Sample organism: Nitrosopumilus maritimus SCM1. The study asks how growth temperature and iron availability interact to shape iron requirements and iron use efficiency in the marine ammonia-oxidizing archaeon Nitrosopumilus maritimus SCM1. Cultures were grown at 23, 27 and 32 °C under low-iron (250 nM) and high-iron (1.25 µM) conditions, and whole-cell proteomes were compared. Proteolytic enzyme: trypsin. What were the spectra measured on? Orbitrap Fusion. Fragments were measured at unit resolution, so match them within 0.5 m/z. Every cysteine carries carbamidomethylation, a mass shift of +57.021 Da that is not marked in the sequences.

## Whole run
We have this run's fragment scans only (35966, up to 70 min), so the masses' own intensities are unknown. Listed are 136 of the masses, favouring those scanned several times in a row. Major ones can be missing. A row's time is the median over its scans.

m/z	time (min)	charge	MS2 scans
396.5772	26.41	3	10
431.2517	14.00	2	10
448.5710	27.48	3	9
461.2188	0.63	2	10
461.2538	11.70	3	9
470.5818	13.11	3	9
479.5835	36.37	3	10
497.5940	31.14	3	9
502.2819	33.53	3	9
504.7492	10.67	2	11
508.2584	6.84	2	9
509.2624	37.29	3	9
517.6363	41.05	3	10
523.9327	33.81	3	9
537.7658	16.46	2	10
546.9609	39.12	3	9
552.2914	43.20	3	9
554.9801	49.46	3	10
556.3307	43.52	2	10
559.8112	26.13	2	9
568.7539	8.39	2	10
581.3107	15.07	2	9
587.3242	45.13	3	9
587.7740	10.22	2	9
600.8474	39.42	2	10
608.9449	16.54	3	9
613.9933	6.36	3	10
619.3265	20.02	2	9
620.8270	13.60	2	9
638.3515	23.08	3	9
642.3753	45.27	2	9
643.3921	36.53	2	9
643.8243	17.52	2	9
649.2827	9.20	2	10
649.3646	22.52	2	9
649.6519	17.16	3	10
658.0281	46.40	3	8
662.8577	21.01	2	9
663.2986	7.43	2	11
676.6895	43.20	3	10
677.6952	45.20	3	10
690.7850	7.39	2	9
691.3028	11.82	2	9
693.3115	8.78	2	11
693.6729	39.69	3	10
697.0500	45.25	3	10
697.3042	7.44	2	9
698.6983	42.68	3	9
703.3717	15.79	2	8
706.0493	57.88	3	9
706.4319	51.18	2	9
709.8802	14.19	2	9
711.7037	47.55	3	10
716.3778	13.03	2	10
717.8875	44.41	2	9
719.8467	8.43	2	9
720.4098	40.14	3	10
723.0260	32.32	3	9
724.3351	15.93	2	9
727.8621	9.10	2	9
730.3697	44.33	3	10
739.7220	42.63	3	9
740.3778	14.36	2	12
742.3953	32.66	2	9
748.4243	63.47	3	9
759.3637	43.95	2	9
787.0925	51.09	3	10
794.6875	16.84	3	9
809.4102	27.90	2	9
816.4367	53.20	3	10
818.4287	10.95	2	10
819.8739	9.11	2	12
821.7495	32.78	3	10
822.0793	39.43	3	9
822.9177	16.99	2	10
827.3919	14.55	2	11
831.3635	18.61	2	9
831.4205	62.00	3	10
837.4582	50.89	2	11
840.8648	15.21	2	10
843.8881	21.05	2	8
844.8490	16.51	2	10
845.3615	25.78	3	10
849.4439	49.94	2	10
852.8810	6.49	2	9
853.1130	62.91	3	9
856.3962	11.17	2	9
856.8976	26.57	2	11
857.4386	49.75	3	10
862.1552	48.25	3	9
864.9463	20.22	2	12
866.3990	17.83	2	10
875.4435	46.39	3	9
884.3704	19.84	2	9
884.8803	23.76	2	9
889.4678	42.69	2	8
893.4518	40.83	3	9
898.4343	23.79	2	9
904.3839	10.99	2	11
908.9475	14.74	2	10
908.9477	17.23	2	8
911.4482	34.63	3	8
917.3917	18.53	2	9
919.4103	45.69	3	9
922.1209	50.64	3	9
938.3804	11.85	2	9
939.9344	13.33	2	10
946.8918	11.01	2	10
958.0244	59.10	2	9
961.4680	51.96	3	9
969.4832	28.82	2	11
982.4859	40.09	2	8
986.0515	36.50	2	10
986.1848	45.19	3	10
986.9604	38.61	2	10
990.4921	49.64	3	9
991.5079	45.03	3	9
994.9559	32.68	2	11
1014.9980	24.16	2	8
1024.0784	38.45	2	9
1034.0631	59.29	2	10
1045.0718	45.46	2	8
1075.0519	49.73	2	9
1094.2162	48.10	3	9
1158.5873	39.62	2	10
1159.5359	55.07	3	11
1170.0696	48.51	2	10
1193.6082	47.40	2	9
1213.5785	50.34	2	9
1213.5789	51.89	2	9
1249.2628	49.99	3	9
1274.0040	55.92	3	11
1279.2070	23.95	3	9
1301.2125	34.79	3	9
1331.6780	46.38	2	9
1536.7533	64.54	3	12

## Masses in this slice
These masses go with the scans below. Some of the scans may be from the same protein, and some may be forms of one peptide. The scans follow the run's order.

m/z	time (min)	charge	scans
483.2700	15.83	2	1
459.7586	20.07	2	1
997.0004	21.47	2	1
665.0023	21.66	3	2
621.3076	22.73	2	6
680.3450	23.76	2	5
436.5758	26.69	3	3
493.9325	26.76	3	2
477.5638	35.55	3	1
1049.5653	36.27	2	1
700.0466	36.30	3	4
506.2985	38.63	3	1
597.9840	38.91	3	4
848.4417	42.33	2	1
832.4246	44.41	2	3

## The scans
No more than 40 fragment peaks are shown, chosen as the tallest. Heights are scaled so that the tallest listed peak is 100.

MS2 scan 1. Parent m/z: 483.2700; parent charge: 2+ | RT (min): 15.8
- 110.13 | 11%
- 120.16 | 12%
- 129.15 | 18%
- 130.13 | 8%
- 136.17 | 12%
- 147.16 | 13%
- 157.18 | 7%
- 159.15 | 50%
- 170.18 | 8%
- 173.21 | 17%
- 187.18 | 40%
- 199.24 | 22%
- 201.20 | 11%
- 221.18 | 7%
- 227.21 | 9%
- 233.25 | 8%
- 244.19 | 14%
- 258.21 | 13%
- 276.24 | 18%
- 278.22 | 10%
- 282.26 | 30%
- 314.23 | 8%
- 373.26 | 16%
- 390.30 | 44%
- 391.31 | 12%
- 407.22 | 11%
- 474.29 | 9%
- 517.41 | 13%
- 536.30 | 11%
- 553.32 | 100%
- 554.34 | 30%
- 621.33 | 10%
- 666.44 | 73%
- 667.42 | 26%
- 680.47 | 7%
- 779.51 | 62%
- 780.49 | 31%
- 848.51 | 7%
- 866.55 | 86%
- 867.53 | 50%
Ranking: {"VSLIYNEK": "99%"}
Explained peaks: 553.32 (y4), 866.55 (y7), 666.44 (y5), 779.51 (y6), 867.53 (y7 isotope), 159.15 (a2), 390.30 (y3), 187.18 (b2), 780.49 (y6 isotope), 282.26 (b3-H2O), 554.34 (y4 isotope), 667.42 (y5 isotope), 129.15 (y1-H2O), 276.24 (y2), 373.26 (y3-NH3), 258.21 (y2-H2O), 147.16 (y1), 136.17 (imm(Y)), 391.31 (y3 isotope), 536.30 (y4-NH3), 474.29 (prec-H2O++), 170.18 (b2-NH3), 848.51 (y7-H2O)

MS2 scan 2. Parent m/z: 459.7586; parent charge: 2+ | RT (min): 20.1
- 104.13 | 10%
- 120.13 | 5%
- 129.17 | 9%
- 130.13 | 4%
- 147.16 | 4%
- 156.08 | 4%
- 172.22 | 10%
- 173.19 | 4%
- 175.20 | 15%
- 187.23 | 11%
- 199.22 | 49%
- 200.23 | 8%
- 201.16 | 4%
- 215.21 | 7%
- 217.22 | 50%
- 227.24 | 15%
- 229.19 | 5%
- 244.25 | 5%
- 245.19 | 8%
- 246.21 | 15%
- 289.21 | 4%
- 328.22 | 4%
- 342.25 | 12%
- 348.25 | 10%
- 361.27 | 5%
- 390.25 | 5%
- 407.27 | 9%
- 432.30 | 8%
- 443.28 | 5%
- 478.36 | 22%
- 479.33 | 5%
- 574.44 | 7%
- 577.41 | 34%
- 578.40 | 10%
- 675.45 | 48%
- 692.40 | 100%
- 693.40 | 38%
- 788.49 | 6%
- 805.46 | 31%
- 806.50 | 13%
Ranking: {"ILDVATMR": "99%"}
Explained peaks: 692.40 (y6), 199.22 (a2), 693.40 (y6 isotope), 577.41 (y5), 805.46 (y7), 478.36 (y4), 227.24 (b2), 175.20 (y1), 806.50 (y7 isotope), 342.25 (b3), 104.13 (imm(M)), 578.40 (y5 isotope), 407.27 (y3), 788.49 (y7-NH3), 390.25 (y3-NH3), 479.33 (y4 isotope)

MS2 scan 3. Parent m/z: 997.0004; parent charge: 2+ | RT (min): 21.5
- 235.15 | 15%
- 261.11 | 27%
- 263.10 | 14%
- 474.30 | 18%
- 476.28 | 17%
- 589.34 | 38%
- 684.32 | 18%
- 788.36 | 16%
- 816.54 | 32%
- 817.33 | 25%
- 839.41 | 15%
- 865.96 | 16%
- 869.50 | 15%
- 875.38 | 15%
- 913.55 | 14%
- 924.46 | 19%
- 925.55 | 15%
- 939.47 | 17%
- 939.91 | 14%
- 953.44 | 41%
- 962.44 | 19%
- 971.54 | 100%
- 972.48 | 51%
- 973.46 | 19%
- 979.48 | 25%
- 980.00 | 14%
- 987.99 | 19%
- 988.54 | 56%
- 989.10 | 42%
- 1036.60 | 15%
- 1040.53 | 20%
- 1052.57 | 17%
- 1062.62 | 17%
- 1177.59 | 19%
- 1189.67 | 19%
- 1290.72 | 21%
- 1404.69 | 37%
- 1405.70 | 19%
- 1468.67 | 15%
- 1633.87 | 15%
Ranking: {"DFVNLNTHVHNIDNVNK": "99%"}
Explained peaks: 953.44 (y8), 589.34 (y5 or b5), 1404.69 (y12), 816.54 (y7), 261.11 (y2), 1290.72 (y11), 1040.53 (b9), 987.99 (prec-H2O++), 1189.67 (y10), 1405.70 (y12 isotope), 1177.59 (b10), 924.46 (b8-NH3), 474.30 (y4), 684.32 (y6-H2O), 939.47 (y16++), 476.28 (b4), 1052.57 (y9), 865.96 (y15++), 1633.87 (b14), 235.15 (a2), 263.10 (b2)

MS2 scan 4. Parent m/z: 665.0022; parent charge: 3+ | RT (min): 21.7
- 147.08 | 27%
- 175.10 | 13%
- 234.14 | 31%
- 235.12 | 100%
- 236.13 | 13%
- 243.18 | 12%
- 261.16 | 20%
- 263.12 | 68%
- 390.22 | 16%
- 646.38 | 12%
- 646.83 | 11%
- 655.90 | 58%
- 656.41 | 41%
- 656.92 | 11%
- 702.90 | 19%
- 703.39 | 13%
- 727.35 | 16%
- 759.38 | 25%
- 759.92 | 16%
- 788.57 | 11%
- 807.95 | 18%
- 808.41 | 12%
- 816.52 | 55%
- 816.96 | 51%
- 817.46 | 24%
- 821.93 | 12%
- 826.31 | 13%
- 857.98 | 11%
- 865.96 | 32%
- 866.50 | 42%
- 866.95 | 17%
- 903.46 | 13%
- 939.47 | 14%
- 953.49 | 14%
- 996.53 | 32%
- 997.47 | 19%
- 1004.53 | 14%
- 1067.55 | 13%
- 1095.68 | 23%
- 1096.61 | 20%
The same neutral mass as scan 3, in a different charge state and at about the same time. The peaks in common include that scan's b2, y2, y8, y15++ and y16++.
Ranking: {"DFVNLNTHVHNIDNVNK": "99%"}
Explained peaks: 235.12 (a2), 263.12 (b2), 816.52 (y7 or y14++), 865.96 (y15++), 147.08 (y1), 759.38 (y13++), 261.16 (y2), 702.90 (y12++ or b12++), 953.49 (y8), 939.47 (y16++), 703.39 (b6), 243.18 (y2-H2O)

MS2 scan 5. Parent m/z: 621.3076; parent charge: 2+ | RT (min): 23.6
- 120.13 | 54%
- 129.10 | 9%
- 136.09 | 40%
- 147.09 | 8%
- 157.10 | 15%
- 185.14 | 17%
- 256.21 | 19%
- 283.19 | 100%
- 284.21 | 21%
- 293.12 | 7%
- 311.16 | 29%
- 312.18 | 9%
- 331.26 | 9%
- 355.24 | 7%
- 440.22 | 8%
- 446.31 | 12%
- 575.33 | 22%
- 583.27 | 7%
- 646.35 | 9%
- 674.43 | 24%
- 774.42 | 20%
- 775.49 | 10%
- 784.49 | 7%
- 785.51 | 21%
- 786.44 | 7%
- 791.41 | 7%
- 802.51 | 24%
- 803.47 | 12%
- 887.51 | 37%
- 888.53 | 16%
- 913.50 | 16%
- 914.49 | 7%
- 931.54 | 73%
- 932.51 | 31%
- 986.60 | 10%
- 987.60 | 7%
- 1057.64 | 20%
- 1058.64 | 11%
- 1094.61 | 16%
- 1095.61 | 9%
Ranking: {"FYEQVEDLAK": "99%"}
Explained peaks: 283.19 (a2), 931.54 (y8), 136.09 (imm(Y)), 932.51 (y8 isotope), 311.16 (b2), 674.43 (y6), 802.51 (y7), 575.33 (y5), 785.51 (y7-NH3), 913.50 (y8-H2O), 1094.61 (y9), 446.31 (y4), 803.47 (y7 isotope), 129.10 (y1-H2O), 331.26 (y3), 440.22 (b3), 147.09 (y1), 786.44 (y7-NH3 isotope), 293.12 (b2-H2O), 784.49 (y7-H2O)

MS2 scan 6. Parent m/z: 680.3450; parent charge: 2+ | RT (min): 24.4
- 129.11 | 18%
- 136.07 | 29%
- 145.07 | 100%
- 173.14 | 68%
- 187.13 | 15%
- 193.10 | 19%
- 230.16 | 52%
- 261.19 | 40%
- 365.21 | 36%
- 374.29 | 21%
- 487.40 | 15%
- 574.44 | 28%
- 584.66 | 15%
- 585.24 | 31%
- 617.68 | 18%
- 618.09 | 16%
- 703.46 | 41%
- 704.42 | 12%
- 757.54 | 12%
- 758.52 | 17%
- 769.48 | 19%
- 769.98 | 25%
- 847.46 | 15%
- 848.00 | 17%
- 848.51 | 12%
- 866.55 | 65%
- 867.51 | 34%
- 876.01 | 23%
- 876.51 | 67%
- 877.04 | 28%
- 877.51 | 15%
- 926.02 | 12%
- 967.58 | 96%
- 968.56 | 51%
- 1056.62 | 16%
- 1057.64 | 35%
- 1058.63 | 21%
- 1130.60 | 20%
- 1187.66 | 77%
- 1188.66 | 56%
Ranking: {"TAGYTYESLINK": "99%"}
Explained peaks: 145.07 (a2), 967.58 (y8), 1187.66 (y10), 173.14 (b2), 866.55 (y7), 1188.66 (y10 isotope), 230.16 (b3), 968.56 (y8 isotope), 703.46 (y6), 261.19 (y2), 365.21 (a4), 867.51 (y7 isotope), 136.07 (imm(Y)), 574.44 (y5), 374.29 (y3), 1130.60 (y9), 129.11 (y1-H2O), 487.40 (y4), 704.42 (y6 isotope)

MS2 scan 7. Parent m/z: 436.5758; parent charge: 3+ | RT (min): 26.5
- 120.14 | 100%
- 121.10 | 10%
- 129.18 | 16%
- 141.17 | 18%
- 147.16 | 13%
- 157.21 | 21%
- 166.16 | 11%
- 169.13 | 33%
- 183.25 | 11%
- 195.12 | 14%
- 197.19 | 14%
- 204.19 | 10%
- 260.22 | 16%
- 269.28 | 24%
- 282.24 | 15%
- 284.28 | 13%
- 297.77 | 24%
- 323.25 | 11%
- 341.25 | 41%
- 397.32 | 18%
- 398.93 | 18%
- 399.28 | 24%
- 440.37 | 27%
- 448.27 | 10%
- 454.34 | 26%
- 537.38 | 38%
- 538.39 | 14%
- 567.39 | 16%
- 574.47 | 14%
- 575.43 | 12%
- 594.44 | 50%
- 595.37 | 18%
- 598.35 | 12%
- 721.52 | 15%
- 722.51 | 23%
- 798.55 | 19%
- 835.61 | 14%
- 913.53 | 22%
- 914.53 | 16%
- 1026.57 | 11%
Ranking: {"LPALDGFGPVGHK": "99%"}
Explained peaks: 120.14 (imm(F)), 594.44 (y6), 341.25 (y3), 537.38 (y5), 440.37 (y4), 269.28 (y5++), 297.77 (y6++), 913.53 (y9), 798.55 (y8), 595.37 (y6 isotope), 129.18 (y1-H2O), 567.39 (b6), 914.53 (y9 isotope), 282.24 (b3), 538.39 (y5 isotope), 284.28 (y2), 147.16 (y1), 183.25 (a2), 1026.57 (y10), 323.25 (y3-H2O), 448.27 (y9-H2O++)

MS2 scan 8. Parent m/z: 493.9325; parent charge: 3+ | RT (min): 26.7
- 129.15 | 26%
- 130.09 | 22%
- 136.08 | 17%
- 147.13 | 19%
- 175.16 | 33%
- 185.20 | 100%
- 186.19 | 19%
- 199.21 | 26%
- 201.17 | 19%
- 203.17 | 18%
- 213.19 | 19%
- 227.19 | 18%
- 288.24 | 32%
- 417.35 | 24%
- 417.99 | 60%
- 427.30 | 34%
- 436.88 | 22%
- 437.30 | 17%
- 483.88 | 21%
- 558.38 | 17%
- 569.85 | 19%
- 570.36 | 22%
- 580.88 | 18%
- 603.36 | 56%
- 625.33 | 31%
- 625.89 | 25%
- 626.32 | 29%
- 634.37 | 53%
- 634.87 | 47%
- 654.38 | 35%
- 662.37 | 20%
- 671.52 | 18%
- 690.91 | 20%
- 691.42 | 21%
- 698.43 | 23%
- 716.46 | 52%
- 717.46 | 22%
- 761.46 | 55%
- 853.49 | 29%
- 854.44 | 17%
Ranking: {"VIEGDIHLADELR": "99%"}
Explained peaks: 185.20 (a2), 603.36 (y5), 634.37 (y11++), 716.46 (y6), 427.30 (y7++), 175.16 (y1), 288.24 (y2), 853.49 (y7), 417.35 (y3), 698.43 (y6-H2O), 717.46 (y6 isotope), 483.88 (y8++), 690.91 (y12++), 213.19 (b2), 569.85 (y10++), 854.44 (y7 isotope)

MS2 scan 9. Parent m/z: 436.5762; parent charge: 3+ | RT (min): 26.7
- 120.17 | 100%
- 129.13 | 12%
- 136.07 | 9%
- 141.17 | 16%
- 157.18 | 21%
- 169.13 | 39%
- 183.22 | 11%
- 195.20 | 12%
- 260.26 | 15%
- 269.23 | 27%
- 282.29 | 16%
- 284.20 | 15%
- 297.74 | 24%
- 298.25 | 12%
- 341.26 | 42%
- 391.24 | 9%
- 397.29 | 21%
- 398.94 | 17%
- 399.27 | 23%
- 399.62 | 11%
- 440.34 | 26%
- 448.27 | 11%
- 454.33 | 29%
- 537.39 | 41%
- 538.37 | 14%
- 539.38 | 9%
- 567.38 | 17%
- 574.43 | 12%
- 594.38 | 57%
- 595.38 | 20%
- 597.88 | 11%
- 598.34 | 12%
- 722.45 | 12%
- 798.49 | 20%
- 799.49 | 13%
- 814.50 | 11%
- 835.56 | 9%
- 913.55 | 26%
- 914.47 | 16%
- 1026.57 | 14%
The same precursor as scan 7 and at about the same time. Shared peaks include that scan's y4, y5, y5++, y6, y6++, y8, y9 and y10.
Ranking: {"LPALDGFGPVGHK": "99%"}
Explained peaks: 120.17 (imm(F)), 594.38 (y6), 341.26 (y3), 537.39 (y5), 269.23 (y5++), 913.55 (y9), 440.34 (y4), 297.74 (y6++), 798.49 (y8), 595.38 (y6 isotope), 398.94 (y12+++), 567.38 (b6), 914.47 (y9 isotope), 282.29 (b3), 284.20 (y2), 1026.57 (y10), 538.37 (y5 isotope), 799.49 (y8 isotope), 129.13 (y1-H2O), 597.88 (y12++), 448.27 (y9-H2O++), 183.22 (a2)

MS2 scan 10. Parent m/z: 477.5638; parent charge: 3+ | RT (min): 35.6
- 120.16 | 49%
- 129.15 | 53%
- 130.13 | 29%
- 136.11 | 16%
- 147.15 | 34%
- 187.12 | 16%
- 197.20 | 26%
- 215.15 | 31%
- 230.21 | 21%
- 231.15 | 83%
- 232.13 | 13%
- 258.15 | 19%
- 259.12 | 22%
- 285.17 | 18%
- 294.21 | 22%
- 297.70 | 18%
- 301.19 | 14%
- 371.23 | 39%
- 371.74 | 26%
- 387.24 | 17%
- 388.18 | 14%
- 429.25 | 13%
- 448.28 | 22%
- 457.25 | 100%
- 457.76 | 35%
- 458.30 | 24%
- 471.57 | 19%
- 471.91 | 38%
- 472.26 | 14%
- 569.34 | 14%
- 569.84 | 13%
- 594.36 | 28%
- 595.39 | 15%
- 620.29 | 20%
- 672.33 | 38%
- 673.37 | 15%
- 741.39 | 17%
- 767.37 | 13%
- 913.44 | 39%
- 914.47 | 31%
Ranking: {"QFEIGDFHYFK": "99%"}
Explained peaks: 457.25 (y3), 129.15 (y1-H2O), 120.16 (imm(F)), 371.23 (y5++), 913.44 (y7), 471.91 (prec-H2O+++), 672.33 (b6-H2O), 147.15 (y1), 594.36 (y4), 259.12 (b2-NH3), 294.21 (y2), 448.28 (y7-H2O++), 258.15 (b2-H2O), 297.70 (y4++), 387.24 (b3-H2O), 741.39 (y5), 136.11 (imm(Y)), 673.37 (b6-H2O isotope), 569.34 (b9++ or y9-H2O++)

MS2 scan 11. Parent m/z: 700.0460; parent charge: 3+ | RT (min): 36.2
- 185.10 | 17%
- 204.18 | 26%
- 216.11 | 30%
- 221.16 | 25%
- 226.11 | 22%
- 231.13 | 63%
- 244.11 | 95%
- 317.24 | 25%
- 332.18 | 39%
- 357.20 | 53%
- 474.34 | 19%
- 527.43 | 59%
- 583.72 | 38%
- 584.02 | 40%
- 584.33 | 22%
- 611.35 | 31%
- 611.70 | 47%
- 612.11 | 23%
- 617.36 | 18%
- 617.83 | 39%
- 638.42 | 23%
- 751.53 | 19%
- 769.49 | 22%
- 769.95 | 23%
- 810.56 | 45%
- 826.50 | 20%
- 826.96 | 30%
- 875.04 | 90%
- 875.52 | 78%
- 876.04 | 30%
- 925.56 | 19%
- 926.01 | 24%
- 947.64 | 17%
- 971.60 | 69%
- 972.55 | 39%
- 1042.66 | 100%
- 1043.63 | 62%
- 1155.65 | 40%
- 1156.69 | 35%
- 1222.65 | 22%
Ranking: {"FTTPNSTSSDIHGIIPILGK": "99%"}
Explained peaks: 875.04 (y17++), 231.13 (b2-H2O), 527.43 (y5), 810.56 (y8), 584.02 (y17+++), 332.18 (b3-H2O), 216.11 (y4++), 204.18 (y2), 317.24 (y3), 221.16 (a2), 769.49 (y15++), 925.56 (y18++), 474.34 (y9++), 617.36 (y18+++), 947.64 (y9)

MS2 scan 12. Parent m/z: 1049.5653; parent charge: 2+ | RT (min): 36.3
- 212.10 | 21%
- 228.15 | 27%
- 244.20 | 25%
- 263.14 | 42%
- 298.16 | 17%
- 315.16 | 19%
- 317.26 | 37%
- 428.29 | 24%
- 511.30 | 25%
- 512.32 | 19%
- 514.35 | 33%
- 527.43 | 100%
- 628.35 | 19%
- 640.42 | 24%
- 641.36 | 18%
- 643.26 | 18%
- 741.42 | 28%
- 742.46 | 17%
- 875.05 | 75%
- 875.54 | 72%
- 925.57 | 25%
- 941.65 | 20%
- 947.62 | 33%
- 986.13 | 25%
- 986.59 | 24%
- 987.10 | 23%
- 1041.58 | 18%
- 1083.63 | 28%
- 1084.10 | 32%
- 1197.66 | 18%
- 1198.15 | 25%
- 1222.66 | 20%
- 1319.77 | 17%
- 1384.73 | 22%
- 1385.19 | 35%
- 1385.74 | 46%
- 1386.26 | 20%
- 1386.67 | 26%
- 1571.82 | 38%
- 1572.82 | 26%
Same neutral mass as scan 11, at another charge and at about the same time. The peaks in common include that scan's y3, y5, y9, y17++ and y18++.
Ranking: {"FTTPNSTSSDIHGIIPILGK": "90%"}
Explained peaks: 527.43 (y5), 875.05 (y17++), 1571.82 (b15), 317.26 (y3), 947.62 (y9), 1572.82 (b15 isotope), 925.57 (y18++), 640.42 (y6)

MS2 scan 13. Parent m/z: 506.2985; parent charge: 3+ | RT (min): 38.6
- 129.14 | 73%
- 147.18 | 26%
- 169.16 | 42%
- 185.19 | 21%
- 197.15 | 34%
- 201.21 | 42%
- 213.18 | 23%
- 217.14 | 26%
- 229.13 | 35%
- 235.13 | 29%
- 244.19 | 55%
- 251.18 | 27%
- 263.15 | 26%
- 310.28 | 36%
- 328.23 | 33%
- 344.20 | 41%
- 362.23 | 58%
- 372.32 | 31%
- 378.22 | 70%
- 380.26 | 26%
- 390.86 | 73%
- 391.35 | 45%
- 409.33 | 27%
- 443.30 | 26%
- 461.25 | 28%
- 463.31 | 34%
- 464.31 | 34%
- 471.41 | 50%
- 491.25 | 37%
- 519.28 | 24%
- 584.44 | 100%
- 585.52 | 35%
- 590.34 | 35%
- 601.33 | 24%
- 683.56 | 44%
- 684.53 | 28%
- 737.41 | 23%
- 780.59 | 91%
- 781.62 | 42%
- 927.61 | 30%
Ranking: {"FDDLVFPVIVKPK": "99%"}
Explained peaks: 584.44 (y5), 780.59 (y7), 390.86 (y7++), 129.14 (y1-H2O), 378.22 (b3), 244.19 (y2), 471.41 (y4), 683.56 (y6), 781.62 (y7 isotope), 491.25 (b4), 310.28 (y8+++), 590.34 (b5), 585.52 (y5 isotope), 372.32 (y3), 927.61 (y8), 235.13 (a2), 147.18 (y1), 263.15 (b2), 737.41 (b6)

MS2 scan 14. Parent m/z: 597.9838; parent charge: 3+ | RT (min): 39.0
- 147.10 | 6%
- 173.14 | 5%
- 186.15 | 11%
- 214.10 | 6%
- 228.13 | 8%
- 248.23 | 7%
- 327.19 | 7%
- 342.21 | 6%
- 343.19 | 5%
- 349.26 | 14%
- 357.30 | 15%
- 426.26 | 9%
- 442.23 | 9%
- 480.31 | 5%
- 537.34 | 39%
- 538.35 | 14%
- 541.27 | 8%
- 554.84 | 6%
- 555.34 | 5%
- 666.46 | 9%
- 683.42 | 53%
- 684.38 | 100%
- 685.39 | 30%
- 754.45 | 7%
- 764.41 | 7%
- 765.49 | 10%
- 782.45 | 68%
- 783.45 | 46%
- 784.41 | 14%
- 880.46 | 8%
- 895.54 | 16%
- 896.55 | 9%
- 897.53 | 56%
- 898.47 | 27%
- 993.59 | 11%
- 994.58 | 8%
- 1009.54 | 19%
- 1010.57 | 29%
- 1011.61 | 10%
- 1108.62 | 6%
Ranking: {"KIDPNDVINVFGMTTK": "99%"}
Explained peaks: 684.38 (y6), 782.45 (b7), 897.53 (y8), 683.42 (b6), 783.45 (y7), 537.34 (y5), 685.39 (y6 isotope), 1010.57 (y9), 898.47 (y8 isotope), 1009.54 (b9), 895.54 (b8), 357.30 (b3), 784.41 (y7 isotope), 349.26 (y3), 538.35 (y5 isotope), 993.59 (y9-NH3), 765.49 (y7-H2O or b7-NH3), 1011.61 (y9 isotope), 426.26 (a4), 666.46 (b6-NH3 or y6-H2O), 896.55 (b8 isotope), 880.46 (y8-NH3), 994.58 (y9-NH3 isotope), 754.45 (a7), 248.23 (y2), 214.10 (a2), 147.10 (y1), 1108.62 (b10), 554.84 (b10++), 342.21 (b6++), 480.31 (y4)

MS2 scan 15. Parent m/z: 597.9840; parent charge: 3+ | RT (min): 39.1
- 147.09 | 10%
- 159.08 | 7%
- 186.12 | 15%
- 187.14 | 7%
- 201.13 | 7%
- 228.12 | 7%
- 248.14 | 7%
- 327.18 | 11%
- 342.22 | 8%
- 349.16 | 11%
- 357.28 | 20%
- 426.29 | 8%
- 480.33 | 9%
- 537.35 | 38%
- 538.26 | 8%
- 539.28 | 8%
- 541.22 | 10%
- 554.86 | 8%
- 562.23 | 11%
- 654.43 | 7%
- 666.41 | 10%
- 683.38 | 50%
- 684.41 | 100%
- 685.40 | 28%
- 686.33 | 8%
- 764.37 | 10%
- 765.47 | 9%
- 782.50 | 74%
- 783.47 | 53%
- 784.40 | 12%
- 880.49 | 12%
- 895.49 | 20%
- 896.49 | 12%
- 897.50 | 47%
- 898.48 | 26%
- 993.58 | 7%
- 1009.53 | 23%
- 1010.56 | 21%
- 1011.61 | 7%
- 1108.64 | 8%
The same precursor as scan 14 and at about the same time. The peaks in common include that scan's y1, y2, y3, y4, y5, y6, y7 and y8.
Ranking: {"KIDPNDVINVFGMTTK": "99%"}
Explained peaks: 684.41 (y6), 782.50 (b7), 783.47 (y7), 683.38 (b6), 897.50 (y8), 537.35 (y5), 685.40 (y6 isotope), 898.48 (y8 isotope), 1009.53 (b9), 895.49 (b8), 357.28 (b3), 784.40 (y7 isotope), 896.49 (b8 isotope), 880.49 (y8-NH3), 349.16 (y3), 147.09 (y1), 666.41 (b6-NH3 or y6-H2O), 480.33 (y4), 426.29 (a4), 342.22 (b6++), 538.26 (y5 isotope), 554.86 (b10++), 1108.64 (b10), 993.58 (y9-NH3), 248.14 (y2)

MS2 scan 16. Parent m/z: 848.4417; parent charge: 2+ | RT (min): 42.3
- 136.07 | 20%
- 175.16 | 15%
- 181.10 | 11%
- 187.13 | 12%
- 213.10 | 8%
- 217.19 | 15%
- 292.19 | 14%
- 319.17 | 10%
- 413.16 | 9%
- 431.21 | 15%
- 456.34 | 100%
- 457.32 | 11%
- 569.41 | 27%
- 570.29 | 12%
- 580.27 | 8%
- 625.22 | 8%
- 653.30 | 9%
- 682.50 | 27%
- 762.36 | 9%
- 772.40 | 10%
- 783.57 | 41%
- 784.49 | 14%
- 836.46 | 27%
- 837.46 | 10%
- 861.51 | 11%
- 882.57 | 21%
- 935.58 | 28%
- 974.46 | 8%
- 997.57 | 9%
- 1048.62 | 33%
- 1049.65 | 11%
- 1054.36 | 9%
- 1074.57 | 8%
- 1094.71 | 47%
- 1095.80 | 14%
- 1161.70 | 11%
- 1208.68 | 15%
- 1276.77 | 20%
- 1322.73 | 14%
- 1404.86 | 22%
Ranking: {"YQQDILVEQFISGR": "99%"}
Explained peaks: 1048.62 (y9), 935.58 (y8), 836.46 (y7), 1404.86 (y12), 1276.77 (y11), 175.16 (y1), 292.19 (b2), 1161.70 (y10), 1049.65 (y9 isotope), 319.17 (y3), 837.46 (y7 isotope)

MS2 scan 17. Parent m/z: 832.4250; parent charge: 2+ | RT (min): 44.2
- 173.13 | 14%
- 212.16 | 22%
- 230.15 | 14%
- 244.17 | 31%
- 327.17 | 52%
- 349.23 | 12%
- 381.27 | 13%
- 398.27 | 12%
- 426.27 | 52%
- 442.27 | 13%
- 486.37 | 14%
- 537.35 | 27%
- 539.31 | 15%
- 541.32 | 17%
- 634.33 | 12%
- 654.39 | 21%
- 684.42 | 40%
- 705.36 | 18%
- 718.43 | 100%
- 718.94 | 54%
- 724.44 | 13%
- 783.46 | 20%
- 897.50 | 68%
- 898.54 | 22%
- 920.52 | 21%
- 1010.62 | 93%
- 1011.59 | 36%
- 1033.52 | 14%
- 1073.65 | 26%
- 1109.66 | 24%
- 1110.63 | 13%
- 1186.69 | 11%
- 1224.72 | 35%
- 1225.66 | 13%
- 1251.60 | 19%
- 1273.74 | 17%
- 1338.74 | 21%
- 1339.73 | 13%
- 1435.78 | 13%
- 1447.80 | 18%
Relative to scan 14, the neutral mass is about 128.09 Da lighter. Shared peaks include that scan's y3, y6, y7, y8 and y9. Moved by the same mass: scan 14's b7 to 654.39 (b6 here).
Ranking: {"IDPNDVINVFGMTTK": "99%"}
Explained peaks: 718.43 (y13++), 1010.62 (y9), 897.50 (y8), 684.42 (y6), 1011.59 (y9 isotope), 1224.72 (y11), 537.35 (y5 or b5-H2O), 1109.66 (y10), 898.54 (y8 isotope), 212.16 (b2-NH3), 654.39 (b6), 1338.74 (y12), 783.46 (y7), 230.15 (y2-H2O), 1225.66 (y11 isotope), 1339.73 (y12 isotope), 1435.78 (y13), 349.23 (y3)

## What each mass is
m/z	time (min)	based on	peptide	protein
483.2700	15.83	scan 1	VSLIYNEK	D-alanine--D-alanine ligase (A9A3H2)
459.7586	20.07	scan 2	ILDVATMR	D-alanine--D-alanine ligase (A9A3H2)
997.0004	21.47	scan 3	DFVNLNTHVHNIDNVNK	D-alanine--D-alanine ligase (A9A3H2)
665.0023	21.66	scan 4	DFVNLNTHVHNIDNVNK	D-alanine--D-alanine ligase (A9A3H2)
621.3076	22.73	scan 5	FYEQVEDLAK	D-alanine--D-alanine ligase (A9A3H2)
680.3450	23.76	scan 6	TAGYTYESLINK	D-alanine--D-alanine ligase (A9A3H2)
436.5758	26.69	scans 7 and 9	LPALDGFGPVGHK	D-alanine--D-alanine ligase (A9A3H2)
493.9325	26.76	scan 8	VIEGDIHLADELR	D-alanine--D-alanine ligase (A9A3H2)
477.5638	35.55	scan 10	QFEIGDFHYFK	D-alanine--D-alanine ligase (A9A3H2)
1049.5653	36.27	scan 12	FTTPNSTSSDIHGIIPILGK	D-alanine--D-alanine ligase (A9A3H2)
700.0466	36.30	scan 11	FTTPNSTSSDIHGIIPILGK	D-alanine--D-alanine ligase (A9A3H2)
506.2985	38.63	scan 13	FDDLVFPVIVKPK	D-alanine--D-alanine ligase (A9A3H2)
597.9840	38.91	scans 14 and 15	KIDPNDVINVFGMTTK	D-alanine--D-alanine ligase (A9A3H2)
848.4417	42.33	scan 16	YQQDILVEQFISGR	D-alanine--D-alanine ligase (A9A3H2)
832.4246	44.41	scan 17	IDPNDVINVFGMTTK	D-alanine--D-alanine ligase (A9A3H2)

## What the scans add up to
- Scans 1, 2, 3, 4, 5, 6, 7, 8, 9, 10, 11, 12, 13, 14, 15, 16 and 17: 13 peptides of D-alanine--D-alanine ligase (Nmar_1008, A9A3H2). These scans cover residues 24-47, 71-83, 166-178, 206-219, 328-347, 388-404, 425-435, 557-576, 668-677 and 701-713 of its 743 residues.